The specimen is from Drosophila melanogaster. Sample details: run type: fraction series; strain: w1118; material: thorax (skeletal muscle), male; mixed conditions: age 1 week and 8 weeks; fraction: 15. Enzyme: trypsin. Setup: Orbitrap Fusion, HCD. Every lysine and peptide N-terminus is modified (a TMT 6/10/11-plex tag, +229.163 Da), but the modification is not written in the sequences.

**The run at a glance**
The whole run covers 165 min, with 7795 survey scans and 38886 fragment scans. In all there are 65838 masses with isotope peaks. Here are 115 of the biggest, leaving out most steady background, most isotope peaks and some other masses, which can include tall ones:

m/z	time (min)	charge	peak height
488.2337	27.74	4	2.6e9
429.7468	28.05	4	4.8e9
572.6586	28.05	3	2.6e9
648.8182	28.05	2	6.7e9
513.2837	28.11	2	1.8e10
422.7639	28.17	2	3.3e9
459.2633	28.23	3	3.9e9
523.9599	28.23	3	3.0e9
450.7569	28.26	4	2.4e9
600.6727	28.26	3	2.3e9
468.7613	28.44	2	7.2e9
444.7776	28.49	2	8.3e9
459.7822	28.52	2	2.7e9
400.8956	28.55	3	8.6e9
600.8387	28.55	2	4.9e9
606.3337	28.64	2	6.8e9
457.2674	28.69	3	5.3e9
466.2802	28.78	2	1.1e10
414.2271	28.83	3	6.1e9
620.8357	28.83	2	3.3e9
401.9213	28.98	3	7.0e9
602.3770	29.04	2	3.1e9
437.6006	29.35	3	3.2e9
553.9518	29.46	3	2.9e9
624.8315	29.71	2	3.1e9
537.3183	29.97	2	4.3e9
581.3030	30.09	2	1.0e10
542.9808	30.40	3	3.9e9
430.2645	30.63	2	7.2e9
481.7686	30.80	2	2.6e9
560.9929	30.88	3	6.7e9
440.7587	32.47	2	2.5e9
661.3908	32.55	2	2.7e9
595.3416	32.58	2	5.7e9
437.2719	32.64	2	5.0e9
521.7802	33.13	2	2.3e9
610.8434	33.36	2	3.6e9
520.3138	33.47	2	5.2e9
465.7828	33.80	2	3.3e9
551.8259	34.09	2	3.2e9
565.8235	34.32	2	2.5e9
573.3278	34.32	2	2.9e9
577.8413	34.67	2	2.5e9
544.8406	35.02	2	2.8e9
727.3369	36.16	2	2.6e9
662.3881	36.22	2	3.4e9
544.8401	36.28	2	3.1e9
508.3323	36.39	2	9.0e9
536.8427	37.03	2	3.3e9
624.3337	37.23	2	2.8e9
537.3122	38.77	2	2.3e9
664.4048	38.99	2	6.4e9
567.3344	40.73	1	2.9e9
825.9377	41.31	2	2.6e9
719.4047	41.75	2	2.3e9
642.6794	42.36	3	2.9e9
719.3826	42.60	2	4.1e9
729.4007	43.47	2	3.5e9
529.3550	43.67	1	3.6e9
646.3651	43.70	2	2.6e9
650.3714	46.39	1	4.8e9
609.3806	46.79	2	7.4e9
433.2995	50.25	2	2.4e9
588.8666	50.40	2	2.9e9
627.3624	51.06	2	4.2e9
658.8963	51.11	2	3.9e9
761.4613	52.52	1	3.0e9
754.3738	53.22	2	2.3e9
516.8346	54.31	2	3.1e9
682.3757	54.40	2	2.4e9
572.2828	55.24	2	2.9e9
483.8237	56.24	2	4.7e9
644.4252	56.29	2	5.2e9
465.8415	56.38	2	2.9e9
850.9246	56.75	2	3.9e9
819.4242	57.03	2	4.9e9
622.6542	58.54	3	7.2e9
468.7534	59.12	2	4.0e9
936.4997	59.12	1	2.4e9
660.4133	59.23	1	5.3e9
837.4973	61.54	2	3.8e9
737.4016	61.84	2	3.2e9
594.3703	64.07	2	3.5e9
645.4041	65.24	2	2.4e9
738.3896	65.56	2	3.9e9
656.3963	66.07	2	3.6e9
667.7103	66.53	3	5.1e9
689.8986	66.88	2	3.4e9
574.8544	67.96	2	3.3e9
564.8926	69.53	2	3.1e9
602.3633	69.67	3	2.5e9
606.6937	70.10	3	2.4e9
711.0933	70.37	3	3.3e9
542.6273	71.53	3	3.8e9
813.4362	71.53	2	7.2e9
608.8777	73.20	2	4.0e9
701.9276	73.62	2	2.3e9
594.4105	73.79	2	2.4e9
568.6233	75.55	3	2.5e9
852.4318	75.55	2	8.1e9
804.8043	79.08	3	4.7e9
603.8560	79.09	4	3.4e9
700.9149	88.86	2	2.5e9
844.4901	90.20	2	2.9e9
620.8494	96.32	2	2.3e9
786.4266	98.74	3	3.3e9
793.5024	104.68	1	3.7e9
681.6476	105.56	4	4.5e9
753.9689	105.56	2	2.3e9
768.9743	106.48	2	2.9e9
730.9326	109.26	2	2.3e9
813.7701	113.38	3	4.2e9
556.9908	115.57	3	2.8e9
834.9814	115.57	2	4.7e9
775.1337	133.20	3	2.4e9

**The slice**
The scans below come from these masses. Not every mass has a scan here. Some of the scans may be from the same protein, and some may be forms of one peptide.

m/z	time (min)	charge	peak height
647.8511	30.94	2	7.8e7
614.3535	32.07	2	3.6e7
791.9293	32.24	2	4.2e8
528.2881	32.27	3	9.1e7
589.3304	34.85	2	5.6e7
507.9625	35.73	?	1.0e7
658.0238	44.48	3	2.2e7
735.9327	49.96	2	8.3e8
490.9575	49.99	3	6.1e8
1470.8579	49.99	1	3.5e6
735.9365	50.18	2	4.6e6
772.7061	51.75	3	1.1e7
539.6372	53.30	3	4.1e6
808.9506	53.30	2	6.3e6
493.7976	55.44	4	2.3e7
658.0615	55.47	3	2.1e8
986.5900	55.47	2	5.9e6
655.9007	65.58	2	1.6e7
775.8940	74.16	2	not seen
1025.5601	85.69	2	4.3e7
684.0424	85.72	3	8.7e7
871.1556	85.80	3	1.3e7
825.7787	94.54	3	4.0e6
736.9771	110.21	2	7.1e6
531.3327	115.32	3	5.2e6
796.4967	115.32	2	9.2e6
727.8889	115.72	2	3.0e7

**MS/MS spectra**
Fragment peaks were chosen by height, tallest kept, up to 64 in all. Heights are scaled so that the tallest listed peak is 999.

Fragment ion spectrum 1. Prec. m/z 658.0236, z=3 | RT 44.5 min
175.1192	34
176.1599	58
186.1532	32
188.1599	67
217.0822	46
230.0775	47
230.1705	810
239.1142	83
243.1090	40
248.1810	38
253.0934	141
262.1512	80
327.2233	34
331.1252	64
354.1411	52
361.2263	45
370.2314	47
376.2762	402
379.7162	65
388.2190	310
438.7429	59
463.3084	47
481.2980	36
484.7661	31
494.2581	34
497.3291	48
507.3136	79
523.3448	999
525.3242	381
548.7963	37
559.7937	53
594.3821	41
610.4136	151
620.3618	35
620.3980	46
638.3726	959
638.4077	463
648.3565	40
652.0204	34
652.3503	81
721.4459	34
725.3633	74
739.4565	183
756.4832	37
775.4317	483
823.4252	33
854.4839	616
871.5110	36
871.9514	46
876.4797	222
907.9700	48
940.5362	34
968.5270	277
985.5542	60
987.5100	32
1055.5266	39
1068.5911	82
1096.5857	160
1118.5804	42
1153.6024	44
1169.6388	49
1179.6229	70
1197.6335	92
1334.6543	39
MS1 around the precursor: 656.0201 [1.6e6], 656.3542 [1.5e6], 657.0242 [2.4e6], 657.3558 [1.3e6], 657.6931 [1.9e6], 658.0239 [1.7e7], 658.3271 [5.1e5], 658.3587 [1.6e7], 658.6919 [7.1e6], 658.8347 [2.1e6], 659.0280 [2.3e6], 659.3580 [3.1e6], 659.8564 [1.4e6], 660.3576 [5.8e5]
Top candidate: PPTITDNQTHDFK (0.99)
Source protein: GH09623p (Dmel\CG6330, Q9VBA0)
Matched peaks:
376.2762 y1
523.3448 y2
638.3726 y3
775.4317 y4
388.2190 y4++
876.4797 y5
438.7429 y5++
1118.5804 y7
559.7937 y7++
1334.6543 y9
823.4252 y12++
327.2233 b1
525.3242 b3
638.4077 b4
739.4565 b5
854.4839 b6
968.5270 b7
1096.5857 b8
1197.6335 b9
725.3633 b11++
620.3618 y3-H2O
987.5100 y6-NH3
494.2581 y6-NH3++
507.3136 b3-H2O
620.3980 b4-H2O
721.4459 b5-H2O
1179.6229 b9-H2O
497.3291 a3
610.4136 a4
940.5362 a7
1068.5911 a8
1169.6388 a9
652.0204 precursor-H2O+++
652.3503 precursor-NH3+++
217.0822 int TD
230.0775 int DN
239.1142 int TH
243.1090 int NQ
253.0934 int HD
331.1252 int TDN
354.1411 int THD
230.1705 cleaved tag

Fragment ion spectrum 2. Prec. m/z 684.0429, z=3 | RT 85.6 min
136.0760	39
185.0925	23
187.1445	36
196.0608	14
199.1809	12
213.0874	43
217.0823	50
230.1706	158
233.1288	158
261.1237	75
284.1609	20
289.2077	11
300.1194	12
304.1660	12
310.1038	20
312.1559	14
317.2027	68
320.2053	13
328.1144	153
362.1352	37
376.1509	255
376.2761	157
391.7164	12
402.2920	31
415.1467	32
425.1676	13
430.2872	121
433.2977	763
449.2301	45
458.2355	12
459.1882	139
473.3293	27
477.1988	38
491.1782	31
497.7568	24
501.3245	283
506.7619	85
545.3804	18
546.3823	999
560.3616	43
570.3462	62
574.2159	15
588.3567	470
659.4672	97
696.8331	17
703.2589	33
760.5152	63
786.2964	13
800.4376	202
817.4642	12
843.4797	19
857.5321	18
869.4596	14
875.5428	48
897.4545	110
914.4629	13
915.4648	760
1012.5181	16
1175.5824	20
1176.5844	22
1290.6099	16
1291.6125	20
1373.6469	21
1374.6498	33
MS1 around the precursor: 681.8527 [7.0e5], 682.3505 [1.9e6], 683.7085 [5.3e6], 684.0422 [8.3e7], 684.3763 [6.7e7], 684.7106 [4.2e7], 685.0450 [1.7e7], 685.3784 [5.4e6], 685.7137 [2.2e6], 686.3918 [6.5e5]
Top candidate: SLASPDDPYDTIIGK (0.99)
Source protein: GH09623p (Dmel\CG6330, Q9VBA0)
Matched peaks:
376.2761 y1
433.2977 y2
546.3823 y3
659.4672 y4
760.5152 y5
875.5428 y6
317.2027 b1
430.2872 b2
501.3245 b3
588.3567 b4
800.4376 b6
915.4648 b7
1012.5181 b8
1175.5824 b9
1290.6099 b10
857.5321 y6-H2O
570.3462 b4-H2O
897.4545 b7-H2O
1373.6469 b11-H2O
289.2077 a1
402.2920 a2
473.3293 a3
560.3616 a4
185.0925 int SP
213.0874 int PD
217.0823 int DT
233.1288 int PY-CO
261.1237 int PY
300.1194 int SPD
328.1144 int PDD
376.1509 int DPY
415.1467 int SPDD
425.1676 int PDDP
477.1988 int PYDT
491.1782 int DDPY
703.2589 int PDDPYD
136.0760 imm(Y)
230.1706 cleaved tag
1176.5844 b9 iso1
1291.6125 b10 iso1
1374.6498 b11-H2O iso1

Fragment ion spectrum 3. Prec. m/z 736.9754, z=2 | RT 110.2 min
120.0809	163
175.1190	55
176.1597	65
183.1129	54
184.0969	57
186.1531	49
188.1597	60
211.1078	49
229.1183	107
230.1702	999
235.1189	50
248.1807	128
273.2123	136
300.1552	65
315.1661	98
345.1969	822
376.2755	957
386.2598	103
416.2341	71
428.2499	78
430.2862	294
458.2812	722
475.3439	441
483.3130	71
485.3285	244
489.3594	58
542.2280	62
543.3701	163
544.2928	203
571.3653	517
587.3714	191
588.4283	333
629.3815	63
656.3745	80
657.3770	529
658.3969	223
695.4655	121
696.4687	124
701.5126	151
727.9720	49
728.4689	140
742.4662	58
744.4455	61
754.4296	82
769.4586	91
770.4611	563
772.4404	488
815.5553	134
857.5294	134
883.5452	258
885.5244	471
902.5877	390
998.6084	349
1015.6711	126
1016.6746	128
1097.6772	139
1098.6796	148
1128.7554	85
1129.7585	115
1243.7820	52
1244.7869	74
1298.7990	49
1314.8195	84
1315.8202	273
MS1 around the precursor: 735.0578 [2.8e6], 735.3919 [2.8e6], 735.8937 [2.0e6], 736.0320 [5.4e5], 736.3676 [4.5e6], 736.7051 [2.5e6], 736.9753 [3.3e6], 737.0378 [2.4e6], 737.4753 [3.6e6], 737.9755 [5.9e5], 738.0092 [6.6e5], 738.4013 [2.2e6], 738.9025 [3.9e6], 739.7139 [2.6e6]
Top candidate: DLISNLLVK (0.99)
Source protein: non-specific serine/threonine protein kinase (Lk6, Q94548)
Matched peaks:
376.2755 y1
475.3439 y2
588.4283 y3
701.5126 y4
815.5553 y5
902.5877 y6
1015.6711 y7
1128.7554 y8
345.1969 b1
458.2812 b2
571.3653 b3
658.3969 b4
772.4404 b5
885.5244 b6
998.6084 b7
1097.6772 b8
754.4296 b5-H2O
430.2862 a2
543.3701 a3
744.4455 a5
857.5294 a6
727.9720 precursor-H2O++
728.4689 precursor-NH3++
315.1661 int ISN
428.2499 int LISN
230.1702 cleaved tag
1016.6746 y7 iso1
1098.6796 b8 iso1
1129.7585 y8 iso1

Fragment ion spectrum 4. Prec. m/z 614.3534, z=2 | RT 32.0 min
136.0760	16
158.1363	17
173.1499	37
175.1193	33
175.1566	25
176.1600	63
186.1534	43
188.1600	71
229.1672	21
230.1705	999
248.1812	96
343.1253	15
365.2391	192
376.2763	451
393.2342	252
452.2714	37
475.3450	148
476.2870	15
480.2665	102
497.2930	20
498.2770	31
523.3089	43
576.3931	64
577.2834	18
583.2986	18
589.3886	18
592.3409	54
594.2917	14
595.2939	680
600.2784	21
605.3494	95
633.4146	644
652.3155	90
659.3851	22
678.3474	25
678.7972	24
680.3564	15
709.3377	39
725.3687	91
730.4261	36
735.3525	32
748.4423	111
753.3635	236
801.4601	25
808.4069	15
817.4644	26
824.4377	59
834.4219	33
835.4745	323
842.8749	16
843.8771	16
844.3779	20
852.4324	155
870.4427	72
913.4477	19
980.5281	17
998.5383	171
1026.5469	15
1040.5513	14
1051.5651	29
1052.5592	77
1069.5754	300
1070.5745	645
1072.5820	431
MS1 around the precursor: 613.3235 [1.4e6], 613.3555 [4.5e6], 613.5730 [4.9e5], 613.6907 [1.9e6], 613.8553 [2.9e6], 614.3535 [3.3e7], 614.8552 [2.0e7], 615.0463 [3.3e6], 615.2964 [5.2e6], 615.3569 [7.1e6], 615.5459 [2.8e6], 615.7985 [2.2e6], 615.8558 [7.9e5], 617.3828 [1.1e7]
Top candidate: YSDGTVK (0.99)
Source protein: GH09623p (Dmel\CG6330, Q9VBA0)
Matched peaks:
376.2763 y1
475.3450 y2
576.3931 y3
633.4146 y4
748.4423 y5
835.4745 y6
393.2342 b1
480.2665 b2
595.2939 b3
652.3155 b4
753.3635 b5
852.4324 b6
730.4261 y5-H2O
817.4644 y6-H2O
577.2834 b3-H2O
735.3525 b5-H2O
834.4219 b6-H2O
365.2391 a1
452.2714 a2
725.3687 a5
824.4377 a6
605.3494 precursor-H2O++
136.0760 imm(Y)
230.1705 cleaved tag

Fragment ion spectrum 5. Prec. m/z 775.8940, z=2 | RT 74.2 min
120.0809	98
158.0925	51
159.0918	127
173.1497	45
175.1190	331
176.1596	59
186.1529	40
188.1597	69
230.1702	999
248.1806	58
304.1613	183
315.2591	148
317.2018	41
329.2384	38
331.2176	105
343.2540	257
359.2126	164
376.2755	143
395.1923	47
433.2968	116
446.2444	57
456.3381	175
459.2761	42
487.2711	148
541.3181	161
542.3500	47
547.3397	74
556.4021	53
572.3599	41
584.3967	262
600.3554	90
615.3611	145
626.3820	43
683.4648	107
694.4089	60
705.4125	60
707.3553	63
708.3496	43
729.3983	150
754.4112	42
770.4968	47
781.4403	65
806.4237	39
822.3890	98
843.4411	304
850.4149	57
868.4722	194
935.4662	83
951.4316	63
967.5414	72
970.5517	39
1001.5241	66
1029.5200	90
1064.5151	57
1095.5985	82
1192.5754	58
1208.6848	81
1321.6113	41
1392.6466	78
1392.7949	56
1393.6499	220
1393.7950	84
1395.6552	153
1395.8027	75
Top candidate: EQIENWFAER (0.99)
Source protein: Venom allergen-1 (CG5106, Q0GTC5)
Matched peaks:
175.1190 y1
304.1613 y2
708.3496 y5
822.3890 y6
951.4316 y7
1064.5151 y8
1192.5754 y9
359.2126 b1
487.2711 b2
600.3554 b3
729.3983 b4
843.4411 b5
1029.5200 b6
158.0925 y1-NH3
331.2176 a1
459.2761 a2
572.3599 a3
1001.5241 a6
120.0809 imm(F)
159.0918 imm(W)
230.1702 cleaved tag
Probably co-isolated: SEFGGVEPPVFR (2+), giving b2 446.2444, y5 615.3611, b5 707.3553, b6 806.4237, b7 935.4662

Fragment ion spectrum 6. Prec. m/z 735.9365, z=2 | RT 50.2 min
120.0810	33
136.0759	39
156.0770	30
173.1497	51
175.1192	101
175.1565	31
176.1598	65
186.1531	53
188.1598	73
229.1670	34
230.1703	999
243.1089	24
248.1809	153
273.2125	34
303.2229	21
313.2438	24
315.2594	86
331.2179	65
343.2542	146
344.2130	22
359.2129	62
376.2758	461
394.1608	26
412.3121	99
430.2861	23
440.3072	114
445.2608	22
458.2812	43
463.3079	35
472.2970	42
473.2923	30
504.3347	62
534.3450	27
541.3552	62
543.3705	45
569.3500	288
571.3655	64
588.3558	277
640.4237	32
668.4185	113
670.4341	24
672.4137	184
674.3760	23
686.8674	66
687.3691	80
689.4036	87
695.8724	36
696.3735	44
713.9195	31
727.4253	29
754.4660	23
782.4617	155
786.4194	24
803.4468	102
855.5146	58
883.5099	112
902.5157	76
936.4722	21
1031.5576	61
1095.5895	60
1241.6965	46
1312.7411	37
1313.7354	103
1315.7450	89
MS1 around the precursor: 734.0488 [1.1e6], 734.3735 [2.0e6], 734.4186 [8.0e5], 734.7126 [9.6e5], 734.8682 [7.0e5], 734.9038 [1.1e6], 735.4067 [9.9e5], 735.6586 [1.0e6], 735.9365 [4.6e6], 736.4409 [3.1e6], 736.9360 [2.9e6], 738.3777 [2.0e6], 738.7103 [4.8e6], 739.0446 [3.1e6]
Top candidate: PIEVNTPDK (0.90)
Source protein: LD46156p (CG10527, Q8MR08)
Matched peaks:
376.2758 y1
588.3558 y3
689.4036 y4
803.4468 y5
902.5157 y6
1031.5576 y7
440.3072 b2
569.3500 b3
668.4185 b4
782.4617 b5
883.5099 b6
1095.5895 b8
473.2923 y2-H2O
786.4194 y5-NH3
412.3121 a2
541.3552 a3
640.4237 a4
754.4660 a5
855.5146 a6
727.4253 precursor-NH3++
230.1703 cleaved tag

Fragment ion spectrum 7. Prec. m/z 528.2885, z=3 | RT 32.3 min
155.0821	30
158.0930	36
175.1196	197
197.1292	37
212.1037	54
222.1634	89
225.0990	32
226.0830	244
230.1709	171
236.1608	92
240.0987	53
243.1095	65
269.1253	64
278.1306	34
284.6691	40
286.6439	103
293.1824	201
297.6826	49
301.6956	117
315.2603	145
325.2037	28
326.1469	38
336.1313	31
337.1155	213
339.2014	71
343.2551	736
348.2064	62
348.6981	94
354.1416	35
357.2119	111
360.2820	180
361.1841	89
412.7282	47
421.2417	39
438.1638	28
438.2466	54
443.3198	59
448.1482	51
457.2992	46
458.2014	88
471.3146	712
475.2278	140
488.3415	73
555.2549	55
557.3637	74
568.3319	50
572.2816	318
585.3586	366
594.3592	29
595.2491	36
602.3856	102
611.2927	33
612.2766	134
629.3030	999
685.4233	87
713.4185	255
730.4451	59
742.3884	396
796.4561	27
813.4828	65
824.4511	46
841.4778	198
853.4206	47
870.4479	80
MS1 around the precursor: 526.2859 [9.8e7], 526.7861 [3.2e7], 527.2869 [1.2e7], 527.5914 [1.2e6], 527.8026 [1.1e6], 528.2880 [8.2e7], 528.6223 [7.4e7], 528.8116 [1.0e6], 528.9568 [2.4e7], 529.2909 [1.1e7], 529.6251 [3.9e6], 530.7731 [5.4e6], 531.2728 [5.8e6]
Top candidate: LQNQQIGPNGER (0.99)
Source protein: Mitochondrial glutamate carrier 2 (GC1, Q9VGF7)
Matched peaks:
175.1196 y1
361.1841 y3
475.2278 y4
572.2816 y5
286.6439 y5++
629.3030 y6
742.3884 y7
870.4479 y8
343.2551 b1
471.3146 b2
585.3586 b3
713.4185 b4
841.4778 b5
158.0930 y1-NH3
458.2014 y4-NH3
555.2549 y5-NH3
278.1306 y5-NH3++
611.2927 y6-H2O
612.2766 y6-NH3
853.4206 y8-NH3
568.3319 b3-NH3
824.4511 b5-NH3
315.2603 a1
443.3198 a2
557.3637 a3
685.4233 a4
813.4828 a5
155.0821 int GP
212.1037 int PN
243.1095 int QN
269.1253 int GPN
326.1469 int GPNG
230.1709 cleaved tag

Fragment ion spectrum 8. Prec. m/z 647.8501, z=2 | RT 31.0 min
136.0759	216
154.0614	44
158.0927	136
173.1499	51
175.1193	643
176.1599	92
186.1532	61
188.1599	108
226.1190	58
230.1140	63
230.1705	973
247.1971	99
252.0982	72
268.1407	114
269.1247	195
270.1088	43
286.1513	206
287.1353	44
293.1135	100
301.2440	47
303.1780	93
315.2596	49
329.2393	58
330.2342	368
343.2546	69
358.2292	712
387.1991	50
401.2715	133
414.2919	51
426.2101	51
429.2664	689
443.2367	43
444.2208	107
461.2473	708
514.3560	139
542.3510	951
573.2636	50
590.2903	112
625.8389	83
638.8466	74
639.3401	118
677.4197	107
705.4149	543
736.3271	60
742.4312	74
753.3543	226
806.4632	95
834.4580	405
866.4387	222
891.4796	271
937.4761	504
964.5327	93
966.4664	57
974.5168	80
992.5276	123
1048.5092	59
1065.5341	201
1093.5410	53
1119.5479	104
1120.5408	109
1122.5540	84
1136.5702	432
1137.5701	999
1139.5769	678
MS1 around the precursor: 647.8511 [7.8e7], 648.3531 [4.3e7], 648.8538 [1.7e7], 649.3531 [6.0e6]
Top candidate: QALYEGTQR (0.99)
Source protein: Cytochrome c oxidase assembly protein COX20, mitochondrial (l(3)87Df, Q9VG00)
Matched peaks:
175.1193 y1
303.1780 y2
461.2473 y4
590.2903 y5
753.3543 y6
866.4387 y7
937.4761 y8
358.2292 b1
429.2664 b2
542.3510 b3
705.4149 b4
834.4580 b5
891.4796 b6
992.5276 b7
158.0927 y1-NH3
286.1513 y2-NH3
387.1991 y3-NH3
443.2367 y4-H2O
444.2208 y4-NH3
573.2636 y5-NH3
287.1353 y5-NH3++
736.3271 y6-NH3
974.5168 b7-H2O
330.2342 a1
401.2715 a2
514.3560 a3
677.4197 a4
806.4632 a5
964.5327 a7
638.8466 precursor-H2O++
639.3401 precursor-NH3++
230.1140 int TQ
293.1135 int YE
136.0759 imm(Y)
230.1705 cleaved tag

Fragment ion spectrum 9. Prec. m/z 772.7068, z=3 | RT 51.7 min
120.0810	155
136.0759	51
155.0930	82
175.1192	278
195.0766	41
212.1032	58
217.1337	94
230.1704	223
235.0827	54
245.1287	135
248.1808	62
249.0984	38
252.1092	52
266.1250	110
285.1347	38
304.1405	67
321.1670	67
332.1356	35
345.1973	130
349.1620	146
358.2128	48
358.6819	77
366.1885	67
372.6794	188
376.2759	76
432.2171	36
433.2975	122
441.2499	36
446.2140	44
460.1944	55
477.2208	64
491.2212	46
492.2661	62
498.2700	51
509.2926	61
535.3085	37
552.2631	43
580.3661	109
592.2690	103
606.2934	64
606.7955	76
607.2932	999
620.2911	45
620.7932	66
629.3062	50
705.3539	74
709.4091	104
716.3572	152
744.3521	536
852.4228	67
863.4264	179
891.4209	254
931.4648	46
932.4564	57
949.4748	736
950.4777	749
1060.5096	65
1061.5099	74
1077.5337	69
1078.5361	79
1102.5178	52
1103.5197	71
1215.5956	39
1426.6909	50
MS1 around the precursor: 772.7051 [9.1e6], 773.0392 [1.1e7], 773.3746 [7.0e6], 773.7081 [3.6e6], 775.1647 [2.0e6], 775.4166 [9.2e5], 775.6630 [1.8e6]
Top candidate: DFDHFPNHQPFITSNDR (0.99)
Source protein: Cytochrome P450 9b2 (Cyp9b2, Q9V4I1)
Matched peaks:
175.1192 y1
491.2212 y4
592.2690 y5
705.3539 y6
852.4228 y7
949.4748 y8
1077.5337 y9
345.1973 b1
492.2661 b2
607.2932 b3
744.3521 b4
372.6794 b4++
891.4209 b5
446.2140 b5++
1102.5178 b7
620.2911 b8++
931.4648 y8-H2O
932.4564 y8-NH3
1060.5096 y9-NH3
716.3572 a4
863.4264 a5
212.1032 int PN
217.1337 int FP-CO
245.1287 int FP
252.1092 int NH
266.1250 int HQ
285.1347 int HF
349.1620 int PNH
358.2128 int PFI
477.2208 int PNHQ
120.0810 imm(F)
230.1704 cleaved tag
620.7932 b8++ iso1
950.4777 y8 iso1
1061.5099 y9-NH3 iso1
1078.5361 y9 iso1
1103.5197 b7 iso1

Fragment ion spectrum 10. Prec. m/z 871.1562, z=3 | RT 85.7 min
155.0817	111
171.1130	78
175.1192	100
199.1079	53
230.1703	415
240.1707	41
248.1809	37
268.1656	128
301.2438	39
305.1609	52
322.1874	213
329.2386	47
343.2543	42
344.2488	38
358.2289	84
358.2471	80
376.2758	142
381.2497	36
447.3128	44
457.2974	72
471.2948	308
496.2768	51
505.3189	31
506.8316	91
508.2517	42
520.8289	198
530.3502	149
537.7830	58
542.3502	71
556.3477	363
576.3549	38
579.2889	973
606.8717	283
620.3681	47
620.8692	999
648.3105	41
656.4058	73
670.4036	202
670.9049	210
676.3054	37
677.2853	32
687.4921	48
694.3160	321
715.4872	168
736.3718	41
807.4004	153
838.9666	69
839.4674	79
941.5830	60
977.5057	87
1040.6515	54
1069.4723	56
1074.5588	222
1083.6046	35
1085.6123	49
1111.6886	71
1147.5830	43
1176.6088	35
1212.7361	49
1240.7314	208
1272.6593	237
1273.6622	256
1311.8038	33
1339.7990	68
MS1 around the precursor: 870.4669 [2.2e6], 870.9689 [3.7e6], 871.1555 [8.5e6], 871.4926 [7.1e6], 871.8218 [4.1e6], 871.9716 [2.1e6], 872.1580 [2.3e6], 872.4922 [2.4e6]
Top candidate: QKPEVAEVPTPGILDAGEFR (0.99)
Source protein: LD46156p (CG10527, Q8MR08)
Matched peaks:
175.1192 y1
322.1874 y2
508.2517 y4
579.2889 y5
694.3160 y6
807.4004 y7
977.5057 y9
1074.5588 y10
537.7830 y10++
1272.6593 y12
358.2289 b1
715.4872 b2
358.2471 b2++
941.5830 b4
471.2948 b4++
1040.6515 b5
520.8289 b5++
1111.6886 b6
556.3477 b6++
1240.7314 b7
620.8692 b7++
1339.7990 b8
670.4036 b8++
305.1609 y2-NH3
676.3054 y6-H2O
677.2853 y6-NH3
687.4921 a2
1212.7361 a7
1311.8038 a8
155.0817 int PG
171.1130 int VA
199.1079 int PT
268.1656 int PGI
381.2497 int PGIL
496.2768 int PGILD
230.1703 cleaved tag
670.9049 b8++ iso1
1273.6622 y12 iso1

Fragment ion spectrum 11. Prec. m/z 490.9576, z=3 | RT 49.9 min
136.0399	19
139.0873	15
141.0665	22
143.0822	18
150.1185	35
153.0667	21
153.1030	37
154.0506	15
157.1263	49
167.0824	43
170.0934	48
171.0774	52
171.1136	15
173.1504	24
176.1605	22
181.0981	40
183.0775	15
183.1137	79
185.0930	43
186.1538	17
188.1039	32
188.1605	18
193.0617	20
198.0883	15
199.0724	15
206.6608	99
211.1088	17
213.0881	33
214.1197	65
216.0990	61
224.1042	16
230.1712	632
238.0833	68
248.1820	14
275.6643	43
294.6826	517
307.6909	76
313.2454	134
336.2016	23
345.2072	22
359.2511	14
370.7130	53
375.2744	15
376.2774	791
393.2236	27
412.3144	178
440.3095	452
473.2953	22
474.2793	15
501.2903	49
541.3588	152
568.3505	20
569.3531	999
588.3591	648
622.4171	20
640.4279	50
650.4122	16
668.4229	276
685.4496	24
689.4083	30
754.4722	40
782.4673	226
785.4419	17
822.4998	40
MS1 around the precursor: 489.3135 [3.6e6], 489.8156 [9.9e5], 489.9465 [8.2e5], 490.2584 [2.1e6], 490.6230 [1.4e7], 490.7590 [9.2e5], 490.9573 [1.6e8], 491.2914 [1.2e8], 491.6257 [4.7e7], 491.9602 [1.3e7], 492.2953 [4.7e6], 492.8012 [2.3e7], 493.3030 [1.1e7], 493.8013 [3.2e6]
Same neutral mass as scan 6, at another charge and at about the same time. The peaks in common include that scan's b2, b3, b4, b5, y1, y3 and y4.
Top candidate: PIEVNTPDK (0.99)
Source protein: LD46156p (CG10527, Q8MR08)
Matched peaks:
376.2774 y1
588.3591 y3
294.6826 y3++
689.4083 y4
345.2072 y4++
440.3095 b2
569.3531 b3
668.4229 b4
782.4673 b5
359.2511 y1-NH3
473.2953 y2-H2O
474.2793 y2-NH3
336.2016 y4-H2O++
785.4419 y5-H2O
393.2236 y5-H2O++
650.4122 b4-H2O
412.3144 a2
541.3588 a3
640.4279 a4
754.4722 a5
185.0930 int PD-CO
188.1039 int NT-CO
198.0883 int NT-H2O
213.0881 int PD
214.1197 int VN
216.0990 int NT
230.1712 cleaved tag

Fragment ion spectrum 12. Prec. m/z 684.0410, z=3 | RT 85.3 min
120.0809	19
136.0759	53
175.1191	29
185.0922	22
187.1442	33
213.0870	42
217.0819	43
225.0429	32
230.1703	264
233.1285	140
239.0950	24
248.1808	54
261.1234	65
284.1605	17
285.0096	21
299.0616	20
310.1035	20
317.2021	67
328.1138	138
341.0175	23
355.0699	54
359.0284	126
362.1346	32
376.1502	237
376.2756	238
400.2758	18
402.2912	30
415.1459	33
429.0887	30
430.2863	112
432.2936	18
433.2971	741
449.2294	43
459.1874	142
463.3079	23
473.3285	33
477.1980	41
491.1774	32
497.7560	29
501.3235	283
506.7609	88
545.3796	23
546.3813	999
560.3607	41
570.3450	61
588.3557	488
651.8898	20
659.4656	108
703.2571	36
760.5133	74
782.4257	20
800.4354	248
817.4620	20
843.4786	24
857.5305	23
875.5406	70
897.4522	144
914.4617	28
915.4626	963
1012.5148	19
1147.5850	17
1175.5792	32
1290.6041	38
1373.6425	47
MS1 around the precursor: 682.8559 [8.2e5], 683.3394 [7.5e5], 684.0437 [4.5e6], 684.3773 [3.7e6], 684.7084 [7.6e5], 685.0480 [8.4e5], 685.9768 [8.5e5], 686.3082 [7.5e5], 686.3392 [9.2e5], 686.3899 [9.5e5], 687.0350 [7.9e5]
Same precursor as scan 2 and at about the same time. Shared peaks include scan 2's b9, b10, y1, y2, y3, y4, y5 and y6.
Top candidate: SLASPDDPYDTIIGK (0.99)
Source protein: GH09623p (Dmel\CG6330, Q9VBA0)
Matched peaks:
376.2756 y1
433.2971 y2
546.3813 y3
659.4656 y4
760.5133 y5
875.5406 y6
317.2021 b1
430.2863 b2
501.3235 b3
588.3557 b4
800.4354 b6
915.4626 b7
1012.5148 b8
1175.5792 b9
1290.6041 b10
857.5305 y6-H2O
570.3450 b4-H2O
782.4257 b6-H2O
897.4522 b7-H2O
1373.6425 b11-H2O
402.2912 a2
473.3285 a3
560.3607 a4
1147.5850 a9
185.0922 int SP
213.0870 int PD
217.0819 int DT
233.1285 int PY-CO
261.1234 int PY
328.1138 int PDD
376.1502 int DPY
415.1459 int SPDD
477.1980 int PYDT
491.1774 int DDPY
703.2571 int PDDPYD
136.0759 imm(Y)
230.1703 cleaved tag

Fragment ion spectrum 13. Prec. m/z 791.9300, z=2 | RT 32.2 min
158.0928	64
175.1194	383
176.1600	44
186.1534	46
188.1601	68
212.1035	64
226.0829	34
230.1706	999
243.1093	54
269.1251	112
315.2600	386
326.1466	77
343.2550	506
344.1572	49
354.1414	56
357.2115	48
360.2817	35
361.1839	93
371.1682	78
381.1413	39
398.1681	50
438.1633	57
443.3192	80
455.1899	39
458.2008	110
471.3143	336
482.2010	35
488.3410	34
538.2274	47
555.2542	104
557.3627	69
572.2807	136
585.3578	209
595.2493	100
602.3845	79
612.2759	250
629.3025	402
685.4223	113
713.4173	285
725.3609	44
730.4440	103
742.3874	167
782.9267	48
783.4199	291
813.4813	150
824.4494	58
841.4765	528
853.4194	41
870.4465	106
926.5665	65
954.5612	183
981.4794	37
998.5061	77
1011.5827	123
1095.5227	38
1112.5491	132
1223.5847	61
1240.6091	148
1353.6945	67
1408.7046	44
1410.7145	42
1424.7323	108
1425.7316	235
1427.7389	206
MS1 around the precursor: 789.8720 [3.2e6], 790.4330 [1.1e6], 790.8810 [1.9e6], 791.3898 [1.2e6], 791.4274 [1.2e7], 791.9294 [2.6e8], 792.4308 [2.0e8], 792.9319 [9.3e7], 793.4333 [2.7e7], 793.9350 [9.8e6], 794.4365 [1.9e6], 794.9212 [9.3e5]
Same neutral mass as scan 7, in a different charge state and at about the same time. The peaks in common include scan 7's b4, b5, y1, y3, y5, y6, y7 and y8.
Top candidate: LQNQQIGPNGER (0.99)
Source protein: Mitochondrial glutamate carrier 2 (GC1, Q9VGF7)
Matched peaks:
175.1194 y1
361.1839 y3
572.2807 y5
629.3025 y6
742.3874 y7
870.4465 y8
998.5061 y9
1112.5491 y10
1240.6091 y11
343.2550 b1
471.3143 b2
585.3578 b3
713.4173 b4
841.4765 b5
954.5612 b6
1011.5827 b7
158.0928 y1-NH3
344.1572 y3-NH3
458.2008 y4-NH3
555.2542 y5-NH3
612.2759 y6-NH3
725.3609 y7-NH3
853.4194 y8-NH3
981.4794 y9-NH3
1095.5227 y10-NH3
1223.5847 y11-NH3
824.4494 b5-NH3
315.2600 a1
443.3192 a2
557.3627 a3
685.4223 a4
813.4813 a5
926.5665 a6
782.9267 precursor-H2O++
783.4199 precursor-NH3++
212.1035 int PN
243.1093 int QN
269.1251 int GPN
326.1466 int GPNG
371.1682 int QNQ
398.1681 int PNGE
230.1706 cleaved tag

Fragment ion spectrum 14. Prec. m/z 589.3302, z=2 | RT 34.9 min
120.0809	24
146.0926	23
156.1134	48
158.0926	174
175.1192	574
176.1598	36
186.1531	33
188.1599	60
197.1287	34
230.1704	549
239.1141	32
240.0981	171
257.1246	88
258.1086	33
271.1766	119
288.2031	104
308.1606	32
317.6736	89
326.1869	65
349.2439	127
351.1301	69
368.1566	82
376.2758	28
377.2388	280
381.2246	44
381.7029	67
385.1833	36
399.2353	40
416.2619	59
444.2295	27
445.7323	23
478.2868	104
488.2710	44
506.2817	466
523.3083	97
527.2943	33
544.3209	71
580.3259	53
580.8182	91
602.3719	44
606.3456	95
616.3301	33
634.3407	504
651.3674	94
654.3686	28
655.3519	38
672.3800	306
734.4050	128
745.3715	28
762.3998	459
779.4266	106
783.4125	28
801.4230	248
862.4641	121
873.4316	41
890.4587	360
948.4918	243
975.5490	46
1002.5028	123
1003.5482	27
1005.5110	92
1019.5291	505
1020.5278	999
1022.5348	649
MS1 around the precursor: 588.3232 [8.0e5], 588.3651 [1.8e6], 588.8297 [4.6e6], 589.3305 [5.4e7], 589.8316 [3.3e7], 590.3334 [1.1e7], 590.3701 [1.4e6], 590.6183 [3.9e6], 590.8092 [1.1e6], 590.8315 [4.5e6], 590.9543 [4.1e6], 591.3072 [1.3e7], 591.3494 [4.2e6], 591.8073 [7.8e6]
Top candidate: FEQQQLR (0.99)
Source protein: Cytochrome c oxidase assembly protein COX20, mitochondrial (l(3)87Df, Q9VG00)
Matched peaks:
175.1192 y1
288.2031 y2
416.2619 y3
544.3209 y4
672.3800 y5
801.4230 y6
377.2388 b1
506.2817 b2
634.3407 b3
762.3998 b4
890.4587 b5
1003.5482 b6
158.0926 y1-NH3
271.1766 y2-NH3
399.2353 y3-NH3
527.2943 y4-NH3
655.3519 y5-NH3
783.4125 y6-H2O
488.2710 b2-H2O
616.3301 b3-H2O
745.3715 b4-NH3
873.4316 b5-NH3
349.2439 a1
478.2868 a2
606.3456 a3
734.4050 a4
862.4641 a5
975.5490 a6
580.3259 precursor-H2O++
580.8182 precursor-NH3++
240.0981 int EQ-H2O
257.1246 int QQ
258.1086 int EQ
385.1833 int QQQ
120.0809 imm(F)
230.1704 cleaved tag

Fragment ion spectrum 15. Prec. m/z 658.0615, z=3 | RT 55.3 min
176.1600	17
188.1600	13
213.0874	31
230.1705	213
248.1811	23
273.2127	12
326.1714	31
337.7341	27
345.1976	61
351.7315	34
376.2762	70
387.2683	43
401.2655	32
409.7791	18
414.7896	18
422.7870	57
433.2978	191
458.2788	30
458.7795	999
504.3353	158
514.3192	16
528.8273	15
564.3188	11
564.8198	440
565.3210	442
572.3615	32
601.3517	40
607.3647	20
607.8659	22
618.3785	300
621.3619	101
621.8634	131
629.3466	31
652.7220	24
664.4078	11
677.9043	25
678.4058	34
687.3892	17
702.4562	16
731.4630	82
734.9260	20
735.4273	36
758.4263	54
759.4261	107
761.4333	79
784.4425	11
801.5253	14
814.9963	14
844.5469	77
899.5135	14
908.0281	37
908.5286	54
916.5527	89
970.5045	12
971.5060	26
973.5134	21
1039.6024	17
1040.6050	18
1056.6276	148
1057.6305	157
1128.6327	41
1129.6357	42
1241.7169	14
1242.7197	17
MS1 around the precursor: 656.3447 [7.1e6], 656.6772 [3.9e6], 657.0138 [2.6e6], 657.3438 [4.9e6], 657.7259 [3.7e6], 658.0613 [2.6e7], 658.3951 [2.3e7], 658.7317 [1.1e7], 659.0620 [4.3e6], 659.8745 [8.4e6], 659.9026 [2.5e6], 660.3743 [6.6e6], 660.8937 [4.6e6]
Top candidate: DKVDPDLINAGK (0.99)
Source protein: Succinyl-CoA:3-ketoacid-coenzyme A transferase, mitochondrial (Scot, Q9W058)
Matched peaks:
376.2762 y1
433.2978 y2
504.3353 y3
618.3785 y4
731.4630 y5
844.5469 y6
1056.6276 y8
345.1976 b1
702.4562 b2
351.7315 b2++
801.5253 b3
401.2655 b3++
916.5527 b4
458.7795 b4++
1128.6327 b6
564.8198 b6++
1241.7169 b7
621.3619 b7++
677.9043 b8++
734.9260 b9++
601.3517 y4-NH3
1039.6024 y8-NH3
761.4333 b10-H2O++
213.0874 int DP
326.1714 int PDL
572.3615 int KVD
230.1705 cleaved tag
565.3210 b6++ iso1
621.8634 b7++ iso1
678.4058 b8++ iso1
1040.6050 y8-NH3 iso1
1057.6305 y8 iso1
1129.6357 b6 iso1
1242.7197 b7 iso1

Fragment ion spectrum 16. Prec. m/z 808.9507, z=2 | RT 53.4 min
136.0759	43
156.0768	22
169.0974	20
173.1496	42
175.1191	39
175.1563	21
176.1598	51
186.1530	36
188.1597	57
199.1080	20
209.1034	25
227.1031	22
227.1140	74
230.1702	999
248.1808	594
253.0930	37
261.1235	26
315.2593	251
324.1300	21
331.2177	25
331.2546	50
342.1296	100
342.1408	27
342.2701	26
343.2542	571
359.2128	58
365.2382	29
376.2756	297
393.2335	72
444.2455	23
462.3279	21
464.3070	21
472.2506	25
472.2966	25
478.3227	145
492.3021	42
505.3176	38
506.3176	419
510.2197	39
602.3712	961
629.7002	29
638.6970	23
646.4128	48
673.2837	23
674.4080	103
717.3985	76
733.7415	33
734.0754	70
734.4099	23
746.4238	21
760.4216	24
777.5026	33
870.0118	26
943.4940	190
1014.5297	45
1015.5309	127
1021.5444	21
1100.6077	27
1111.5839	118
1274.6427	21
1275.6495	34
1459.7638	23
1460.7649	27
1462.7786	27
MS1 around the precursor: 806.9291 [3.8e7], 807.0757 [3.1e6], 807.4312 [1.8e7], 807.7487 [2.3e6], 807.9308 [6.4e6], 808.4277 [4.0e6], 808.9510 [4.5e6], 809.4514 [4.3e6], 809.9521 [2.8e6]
Top candidate: LYPAPEDPEK (0.99)
Source protein: Putative fatty acyl-CoA reductase CG8306 (CG8306, Q960W6)
Matched peaks:
376.2756 y1
505.3176 y2
602.3712 y3
717.3985 y4
943.4940 y6
472.2506 y6++
1014.5297 y7
1111.5839 y8
1274.6427 y9
343.2542 b1
506.3176 b2
674.4080 b4
1015.5309 b7
315.2593 a1
478.3227 a2
646.4128 a4
169.0974 int PA
199.1080 int PE-CO
227.1031 int PE
261.1235 int YP
342.1296 int PED
510.2197 int PAPED
136.0759 imm(Y)
230.1702 cleaved tag

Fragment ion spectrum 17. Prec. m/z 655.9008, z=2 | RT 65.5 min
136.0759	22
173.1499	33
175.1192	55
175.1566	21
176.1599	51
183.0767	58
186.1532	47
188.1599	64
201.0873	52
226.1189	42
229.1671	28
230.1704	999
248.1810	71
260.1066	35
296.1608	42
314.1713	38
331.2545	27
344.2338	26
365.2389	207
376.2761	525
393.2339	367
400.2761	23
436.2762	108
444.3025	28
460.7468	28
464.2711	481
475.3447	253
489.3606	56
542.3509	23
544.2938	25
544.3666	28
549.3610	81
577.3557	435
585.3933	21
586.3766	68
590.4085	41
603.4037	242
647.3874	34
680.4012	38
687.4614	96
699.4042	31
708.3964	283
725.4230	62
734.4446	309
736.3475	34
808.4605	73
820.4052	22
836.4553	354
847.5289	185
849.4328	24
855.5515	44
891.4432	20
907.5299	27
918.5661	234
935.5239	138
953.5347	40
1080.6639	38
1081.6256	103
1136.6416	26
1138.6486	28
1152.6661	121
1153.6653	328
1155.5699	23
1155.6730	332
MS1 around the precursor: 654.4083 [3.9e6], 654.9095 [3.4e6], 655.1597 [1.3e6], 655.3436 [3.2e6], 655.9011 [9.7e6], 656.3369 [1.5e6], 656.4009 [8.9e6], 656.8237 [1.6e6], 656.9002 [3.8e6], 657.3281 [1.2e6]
Top candidate: YALMQVK (0.99)
Source protein: Cytochrome P450 9b2 (Cyp9b2, Q9V4I1)
Matched peaks:
376.2761 y1
475.3447 y2
603.4037 y3
734.4446 y4
847.5289 y5
918.5661 y6
393.2339 b1
464.2711 b2
577.3557 b3
708.3964 b4
836.4553 b5
935.5239 b6
585.3933 y3-H2O
586.3766 y3-NH3
365.2389 a1
436.2762 a2
549.3610 a3
680.4012 a4
808.4605 a5
907.5299 a6
647.3874 precursor-NH3++
260.1066 int MQ
136.0759 imm(Y)
230.1704 cleaved tag

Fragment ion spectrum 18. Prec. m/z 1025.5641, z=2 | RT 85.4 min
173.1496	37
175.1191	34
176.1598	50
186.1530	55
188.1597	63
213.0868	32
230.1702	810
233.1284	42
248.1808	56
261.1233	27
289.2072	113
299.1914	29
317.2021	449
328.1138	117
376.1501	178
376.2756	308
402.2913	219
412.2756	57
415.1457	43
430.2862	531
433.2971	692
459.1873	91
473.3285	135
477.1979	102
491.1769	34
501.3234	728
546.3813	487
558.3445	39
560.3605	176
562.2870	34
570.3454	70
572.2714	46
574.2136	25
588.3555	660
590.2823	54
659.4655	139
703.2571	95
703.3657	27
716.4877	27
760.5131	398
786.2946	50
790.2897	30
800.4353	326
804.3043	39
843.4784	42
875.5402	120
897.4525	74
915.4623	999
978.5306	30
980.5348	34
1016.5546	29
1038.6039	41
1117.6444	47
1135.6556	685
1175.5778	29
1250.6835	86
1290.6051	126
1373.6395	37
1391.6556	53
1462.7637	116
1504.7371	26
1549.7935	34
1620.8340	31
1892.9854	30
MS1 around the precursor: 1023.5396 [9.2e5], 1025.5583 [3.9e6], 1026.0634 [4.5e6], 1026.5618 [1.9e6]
Same neutral mass as scan 2, at another charge and at about the same time. Shared peaks include that scan's b9, b10, y1, y2, y3, y4, y5 and y6.
Top candidate: SLASPDDPYDTIIGK (0.99)
Source protein: GH09623p (Dmel\CG6330, Q9VBA0)
Matched peaks:
376.2756 y1
433.2971 y2
546.3813 y3
659.4655 y4
760.5131 y5
875.5402 y6
1038.6039 y7
1135.6556 y8
1250.6835 y9
1462.7637 y11
1549.7935 y12
1620.8340 y13
317.2021 b1
430.2862 b2
501.3234 b3
588.3555 b4
800.4353 b6
915.4623 b7
1175.5778 b9
1290.6051 b10
1391.6556 b11
1504.7371 b12
1117.6444 y8-H2O
412.2756 b2-H2O
570.3454 b4-H2O
897.4525 b7-H2O
1373.6395 b11-H2O
289.2072 a1
402.2913 a2
473.3285 a3
560.3605 a4
1016.5546 precursor-H2O++
213.0868 int PD
233.1284 int PY-CO
261.1233 int PY
328.1138 int PDD
376.1501 int DPY
415.1457 int SPDD
477.1979 int PYDT
491.1769 int DDPY
590.2823 int PYDTI
703.2571 int PDDPYD
703.3657 int PYDTII
230.1702 cleaved tag

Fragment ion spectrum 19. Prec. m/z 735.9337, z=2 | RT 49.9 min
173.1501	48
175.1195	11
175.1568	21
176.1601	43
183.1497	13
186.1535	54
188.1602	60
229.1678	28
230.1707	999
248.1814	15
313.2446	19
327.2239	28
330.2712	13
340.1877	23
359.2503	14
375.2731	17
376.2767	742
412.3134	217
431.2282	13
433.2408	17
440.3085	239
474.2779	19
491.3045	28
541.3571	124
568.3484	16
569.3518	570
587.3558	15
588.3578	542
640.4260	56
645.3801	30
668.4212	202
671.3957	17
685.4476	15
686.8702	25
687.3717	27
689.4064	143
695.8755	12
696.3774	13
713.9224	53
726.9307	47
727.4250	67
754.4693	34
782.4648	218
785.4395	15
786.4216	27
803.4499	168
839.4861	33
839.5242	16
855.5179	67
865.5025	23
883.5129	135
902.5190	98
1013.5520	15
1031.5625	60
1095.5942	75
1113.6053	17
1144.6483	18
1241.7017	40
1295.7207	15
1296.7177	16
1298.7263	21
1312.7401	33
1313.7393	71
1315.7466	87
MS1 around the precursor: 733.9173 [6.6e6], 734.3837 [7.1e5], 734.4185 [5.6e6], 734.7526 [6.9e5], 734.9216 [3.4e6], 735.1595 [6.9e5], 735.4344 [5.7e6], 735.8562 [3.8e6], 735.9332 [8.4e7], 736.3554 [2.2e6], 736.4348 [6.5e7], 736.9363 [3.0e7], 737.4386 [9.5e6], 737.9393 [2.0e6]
Same neutral mass as scan 11, at another charge and at about the same time. Recurring here: that scan's b2, b3, b4, b5, y1, y3 and y4.
Top candidate: PIEVNTPDK (0.99)
Source protein: LD46156p (CG10527, Q8MR08)
Matched peaks:
376.2767 y1
491.3045 y2
588.3578 y3
689.4064 y4
803.4499 y5
902.5190 y6
1031.5625 y7
1144.6483 y8
327.2239 b1
440.3085 b2
569.3518 b3
668.4212 b4
782.4648 b5
883.5129 b6
1095.5942 b8
359.2503 y1-NH3
474.2779 y2-NH3
671.3957 y4-H2O
785.4395 y5-H2O
786.4216 y5-NH3
1013.5520 y7-H2O
865.5025 b6-H2O
412.3134 a2
541.3571 a3
640.4260 a4
754.4693 a5
855.5179 a6
726.9307 precursor-H2O++
727.4250 precursor-NH3++
230.1707 cleaved tag

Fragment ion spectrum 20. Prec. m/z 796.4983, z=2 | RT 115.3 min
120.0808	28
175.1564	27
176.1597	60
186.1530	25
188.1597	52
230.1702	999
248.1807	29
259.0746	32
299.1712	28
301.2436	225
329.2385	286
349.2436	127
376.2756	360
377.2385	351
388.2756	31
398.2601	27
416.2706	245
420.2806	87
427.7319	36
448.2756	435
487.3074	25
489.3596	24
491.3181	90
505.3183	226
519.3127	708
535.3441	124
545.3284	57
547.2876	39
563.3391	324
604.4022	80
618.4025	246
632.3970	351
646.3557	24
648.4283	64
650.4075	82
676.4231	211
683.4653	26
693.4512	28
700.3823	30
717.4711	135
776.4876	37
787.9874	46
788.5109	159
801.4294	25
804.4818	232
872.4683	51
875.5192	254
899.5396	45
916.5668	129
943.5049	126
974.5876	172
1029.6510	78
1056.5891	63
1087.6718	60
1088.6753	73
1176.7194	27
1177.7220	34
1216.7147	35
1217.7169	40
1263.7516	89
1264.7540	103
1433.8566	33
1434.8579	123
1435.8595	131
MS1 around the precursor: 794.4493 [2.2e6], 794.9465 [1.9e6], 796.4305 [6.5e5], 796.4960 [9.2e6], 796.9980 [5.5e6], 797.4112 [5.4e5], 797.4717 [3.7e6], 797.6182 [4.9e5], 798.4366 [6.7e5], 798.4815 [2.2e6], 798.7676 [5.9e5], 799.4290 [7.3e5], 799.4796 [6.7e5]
Top candidate: VSFIQAVIEK (0.99)
Source protein: Exonuclease mut-7 homolog (Nbr, Q9VIF1)
Matched peaks:
376.2756 y1
505.3183 y2
618.4025 y3
717.4711 y4
788.5109 y5
916.5668 y6
1029.6510 y7
1176.7194 y8
1263.7516 y9
329.2385 b1
416.2706 b2
563.3391 b3
676.4231 b4
804.4818 b5
875.5192 b6
974.5876 b7
1087.6718 b8
1216.7147 b9
487.3074 y2-H2O
899.5396 y6-NH3
398.2601 b2-H2O
545.3284 b3-H2O
301.2436 a1
388.2756 a2
535.3441 a3
648.4283 a4
776.4876 a5
787.9874 precursor-NH3++
299.1712 int QAV
120.0808 imm(F)
230.1702 cleaved tag
1088.6753 b8 iso1
1177.7220 y8 iso1
1217.7169 b9 iso1
1264.7540 y9 iso1

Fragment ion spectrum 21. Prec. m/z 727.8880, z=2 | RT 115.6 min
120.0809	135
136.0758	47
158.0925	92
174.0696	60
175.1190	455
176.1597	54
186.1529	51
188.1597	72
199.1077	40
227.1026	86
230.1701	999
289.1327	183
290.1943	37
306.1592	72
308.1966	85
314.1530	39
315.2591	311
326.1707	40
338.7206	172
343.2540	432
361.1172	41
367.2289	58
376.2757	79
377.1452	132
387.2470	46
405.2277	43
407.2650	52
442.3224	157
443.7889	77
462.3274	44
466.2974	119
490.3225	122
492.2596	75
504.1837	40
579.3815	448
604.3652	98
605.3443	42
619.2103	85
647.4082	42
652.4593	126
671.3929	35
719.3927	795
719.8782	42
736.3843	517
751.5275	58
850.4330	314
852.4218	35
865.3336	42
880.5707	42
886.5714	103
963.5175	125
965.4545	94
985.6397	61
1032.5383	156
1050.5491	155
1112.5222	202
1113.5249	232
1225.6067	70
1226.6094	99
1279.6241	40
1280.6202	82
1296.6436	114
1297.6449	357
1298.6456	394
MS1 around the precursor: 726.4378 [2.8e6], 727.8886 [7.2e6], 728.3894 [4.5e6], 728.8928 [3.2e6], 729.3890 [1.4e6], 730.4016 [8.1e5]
Top candidate: LFNDMLSVMR (0.99)
Source protein: Cytochrome P450 9b2 (Cyp9b2, Q9V4I1)
Matched peaks:
175.1190 y1
306.1592 y2
405.2277 y3
492.2596 y4
605.3443 y5
736.3843 y6
965.4545 y8
1112.5222 y9
343.2540 b1
490.3225 b2
604.3652 b3
719.3927 b4
850.4330 b5
963.5175 b6
1050.5491 b7
158.0925 y1-NH3
289.1327 y2-NH3
1032.5383 b7-H2O
315.2591 a1
462.3274 a2
361.1172 int NDM
377.1452 int FND
120.0809 imm(F)
230.1701 cleaved tag
1113.5249 y9 iso1

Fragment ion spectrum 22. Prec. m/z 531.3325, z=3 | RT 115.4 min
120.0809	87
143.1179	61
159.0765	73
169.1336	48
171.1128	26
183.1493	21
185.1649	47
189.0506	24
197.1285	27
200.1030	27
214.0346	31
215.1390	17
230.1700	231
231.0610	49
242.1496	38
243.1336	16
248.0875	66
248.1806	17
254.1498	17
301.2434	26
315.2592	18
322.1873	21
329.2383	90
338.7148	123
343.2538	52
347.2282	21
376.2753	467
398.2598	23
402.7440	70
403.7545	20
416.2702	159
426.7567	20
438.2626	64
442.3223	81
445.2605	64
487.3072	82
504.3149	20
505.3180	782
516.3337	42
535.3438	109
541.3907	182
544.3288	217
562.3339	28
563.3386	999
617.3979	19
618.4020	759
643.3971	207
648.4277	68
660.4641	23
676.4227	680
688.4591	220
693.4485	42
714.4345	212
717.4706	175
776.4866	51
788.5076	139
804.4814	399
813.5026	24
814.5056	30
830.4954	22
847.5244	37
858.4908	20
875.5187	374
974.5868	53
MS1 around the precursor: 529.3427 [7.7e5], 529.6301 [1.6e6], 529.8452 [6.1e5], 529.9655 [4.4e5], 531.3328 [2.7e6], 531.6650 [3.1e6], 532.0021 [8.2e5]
The same neutral mass as scan 20, at another charge and at about the same time. Shared peaks include scan 20's b5, b6, b7, y1, y2, y3, y4 and y5.
Top candidate: VSFIQAVIEK (0.99)
Source protein: Exonuclease mut-7 homolog (Nbr, Q9VIF1)
Matched peaks:
376.2753 y1
505.3180 y2
618.4020 y3
717.4706 y4
788.5076 y5
329.2383 b1
416.2702 b2
563.3386 b3
676.4227 b4
804.4814 b5
875.5187 b6
974.5868 b7
487.3072 y2-H2O
398.2598 b2-H2O
858.4908 b6-NH3
301.2434 a1
535.3438 a3
648.4277 a4
776.4866 a5
847.5244 a6
143.1179 int AV-CO
171.1128 int AV
200.1030 int QA
215.1390 int IE-CO
242.1496 int IQ
243.1336 int IE
120.0809 imm(F)
230.1700 cleaved tag

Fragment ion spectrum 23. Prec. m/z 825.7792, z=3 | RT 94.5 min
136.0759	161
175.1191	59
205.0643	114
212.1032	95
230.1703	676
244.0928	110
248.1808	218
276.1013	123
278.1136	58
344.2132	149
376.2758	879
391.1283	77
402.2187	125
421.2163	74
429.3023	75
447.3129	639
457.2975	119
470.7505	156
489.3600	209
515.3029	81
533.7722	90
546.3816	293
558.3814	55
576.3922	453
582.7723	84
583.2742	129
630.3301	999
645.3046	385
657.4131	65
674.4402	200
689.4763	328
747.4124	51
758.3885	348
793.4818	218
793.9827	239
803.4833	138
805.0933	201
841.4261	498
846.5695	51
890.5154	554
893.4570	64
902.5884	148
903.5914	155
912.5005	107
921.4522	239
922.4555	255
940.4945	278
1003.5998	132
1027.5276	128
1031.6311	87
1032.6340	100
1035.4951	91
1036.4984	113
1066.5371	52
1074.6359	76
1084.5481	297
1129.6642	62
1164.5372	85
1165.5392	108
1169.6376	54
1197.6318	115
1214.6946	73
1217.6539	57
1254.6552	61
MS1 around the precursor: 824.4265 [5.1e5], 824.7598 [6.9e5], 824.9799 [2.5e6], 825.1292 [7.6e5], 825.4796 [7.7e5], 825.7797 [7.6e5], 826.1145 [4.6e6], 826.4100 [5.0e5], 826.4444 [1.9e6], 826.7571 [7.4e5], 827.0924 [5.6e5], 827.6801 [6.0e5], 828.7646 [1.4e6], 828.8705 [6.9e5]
Top candidate: GDIDPNVSGIGM[+15.9949]AISEQVAK (0.99)
Source protein: Late endosomal/lysosomal adaptor and MAPK and MTOR activator 5 (Lamtor5, O96824)
Matched peaks:
376.2758 y1
447.3129 y2
546.3816 y3
674.4402 y4
803.4833 y5
890.5154 y6
1003.5998 y7
1074.6359 y8
402.2187 b2
515.3029 b3
630.3301 b4
841.4261 b6
940.4945 b7
1027.5276 b8
1084.5481 b9
1197.6318 b10
1254.6552 b11
429.3023 y2-H2O
657.4131 y4-NH3
1214.6946 y10-CH4SO
1066.5371 b9-H2O
912.5005 a7
1169.6376 a10
205.0643 int GM[+15.9949]
212.1032 int PN
276.1013 int GM[+15.9949]A
230.1703 cleaved tag

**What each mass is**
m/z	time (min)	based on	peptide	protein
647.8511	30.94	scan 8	QALYEGTQR	l(3)87Df
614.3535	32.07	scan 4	YSDGTVK	GH09623p (Q9VBA0)
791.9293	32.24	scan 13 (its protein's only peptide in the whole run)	LQNQQIGPNGER	GC1 (rests on one peptide)
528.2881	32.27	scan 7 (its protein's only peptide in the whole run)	LQNQQIGPNGER	GC1 (rests on one peptide)
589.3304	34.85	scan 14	FEQQQLR	l(3)87Df
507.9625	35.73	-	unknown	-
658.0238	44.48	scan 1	PPTITDNQTHDFK	GH09623p (Q9VBA0)
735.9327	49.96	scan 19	PIEVNTPDK	LD46156p (Q8MR08)
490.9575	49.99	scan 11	PIEVNTPDK	LD46156p (Q8MR08)
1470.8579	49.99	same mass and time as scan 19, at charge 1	PIEVNTPDK	LD46156p (Q8MR08)
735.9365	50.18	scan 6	PIEVNTPDK	LD46156p (Q8MR08)
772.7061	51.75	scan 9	DFDHFPNHQPFITSNDR	Cyp9b2
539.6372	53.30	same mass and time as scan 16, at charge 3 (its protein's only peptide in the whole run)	LYPAPEDPEK	CG8306 (rests on one peptide)
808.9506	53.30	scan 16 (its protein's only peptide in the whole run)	LYPAPEDPEK	CG8306 (rests on one peptide)
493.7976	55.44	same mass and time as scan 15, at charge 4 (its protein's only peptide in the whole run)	DKVDPDLINAGK	Scot (rests on one peptide)
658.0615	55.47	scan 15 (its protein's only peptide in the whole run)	DKVDPDLINAGK	Scot (rests on one peptide)
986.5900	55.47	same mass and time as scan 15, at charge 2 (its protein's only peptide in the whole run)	DKVDPDLINAGK	Scot (rests on one peptide)
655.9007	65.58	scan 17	YALMQVK	Cyp9b2
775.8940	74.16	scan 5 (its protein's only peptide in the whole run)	EQIENWFAER	Venom allergen-1 (Q0GTC5) (rests on one peptide)
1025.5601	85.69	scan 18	SLASPDDPYDTIIGK	GH09623p (Q9VBA0)
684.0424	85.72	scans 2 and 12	SLASPDDPYDTIIGK	GH09623p (Q9VBA0)
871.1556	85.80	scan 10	QKPEVAEVPTPGILDAGEFR	LD46156p (Q8MR08)
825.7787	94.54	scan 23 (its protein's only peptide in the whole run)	GDIDPNVSGIGM[+15.9949]AISEQVAK	Lamtor5 (rests on one peptide)
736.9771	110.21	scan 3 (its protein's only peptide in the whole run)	DLISNLLVK	Lk6 (rests on one peptide)
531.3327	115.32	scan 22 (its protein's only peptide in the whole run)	VSFIQAVIEK	Nbr (rests on one peptide)
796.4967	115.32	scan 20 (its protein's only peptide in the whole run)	VSFIQAVIEK	Nbr (rests on one peptide)
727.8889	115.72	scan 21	LFNDMLSVMR	Cyp9b2

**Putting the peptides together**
- Scans 1, 2, 4, 12 and 18: 3 peptides of GH09623p (Dmel\CG6330, Q9VBA0). These scans cover residues 2-14, 41-47 and 220-234 of its 368 residues.
- Scans 6, 10, 11 and 19: 2 peptides of LD46156p (CG10527, Q8MR08). These scans cover residues 14-22 and 79-98 of its 308 residues.
- Scans 8 and 14: 2 peptides of Cytochrome c oxidase assembly protein COX20, mitochondrial (l(3)87Df, Q9VG00). These scans cover residues 81-87 and 93-101 of its 110 residues.
- Scans 9, 17 and 21: 3 peptides of Cytochrome P450 9b2 (Cyp9b2, Q9V4I1). These scans cover residues 97-123 and 454-460 of its 505 residues.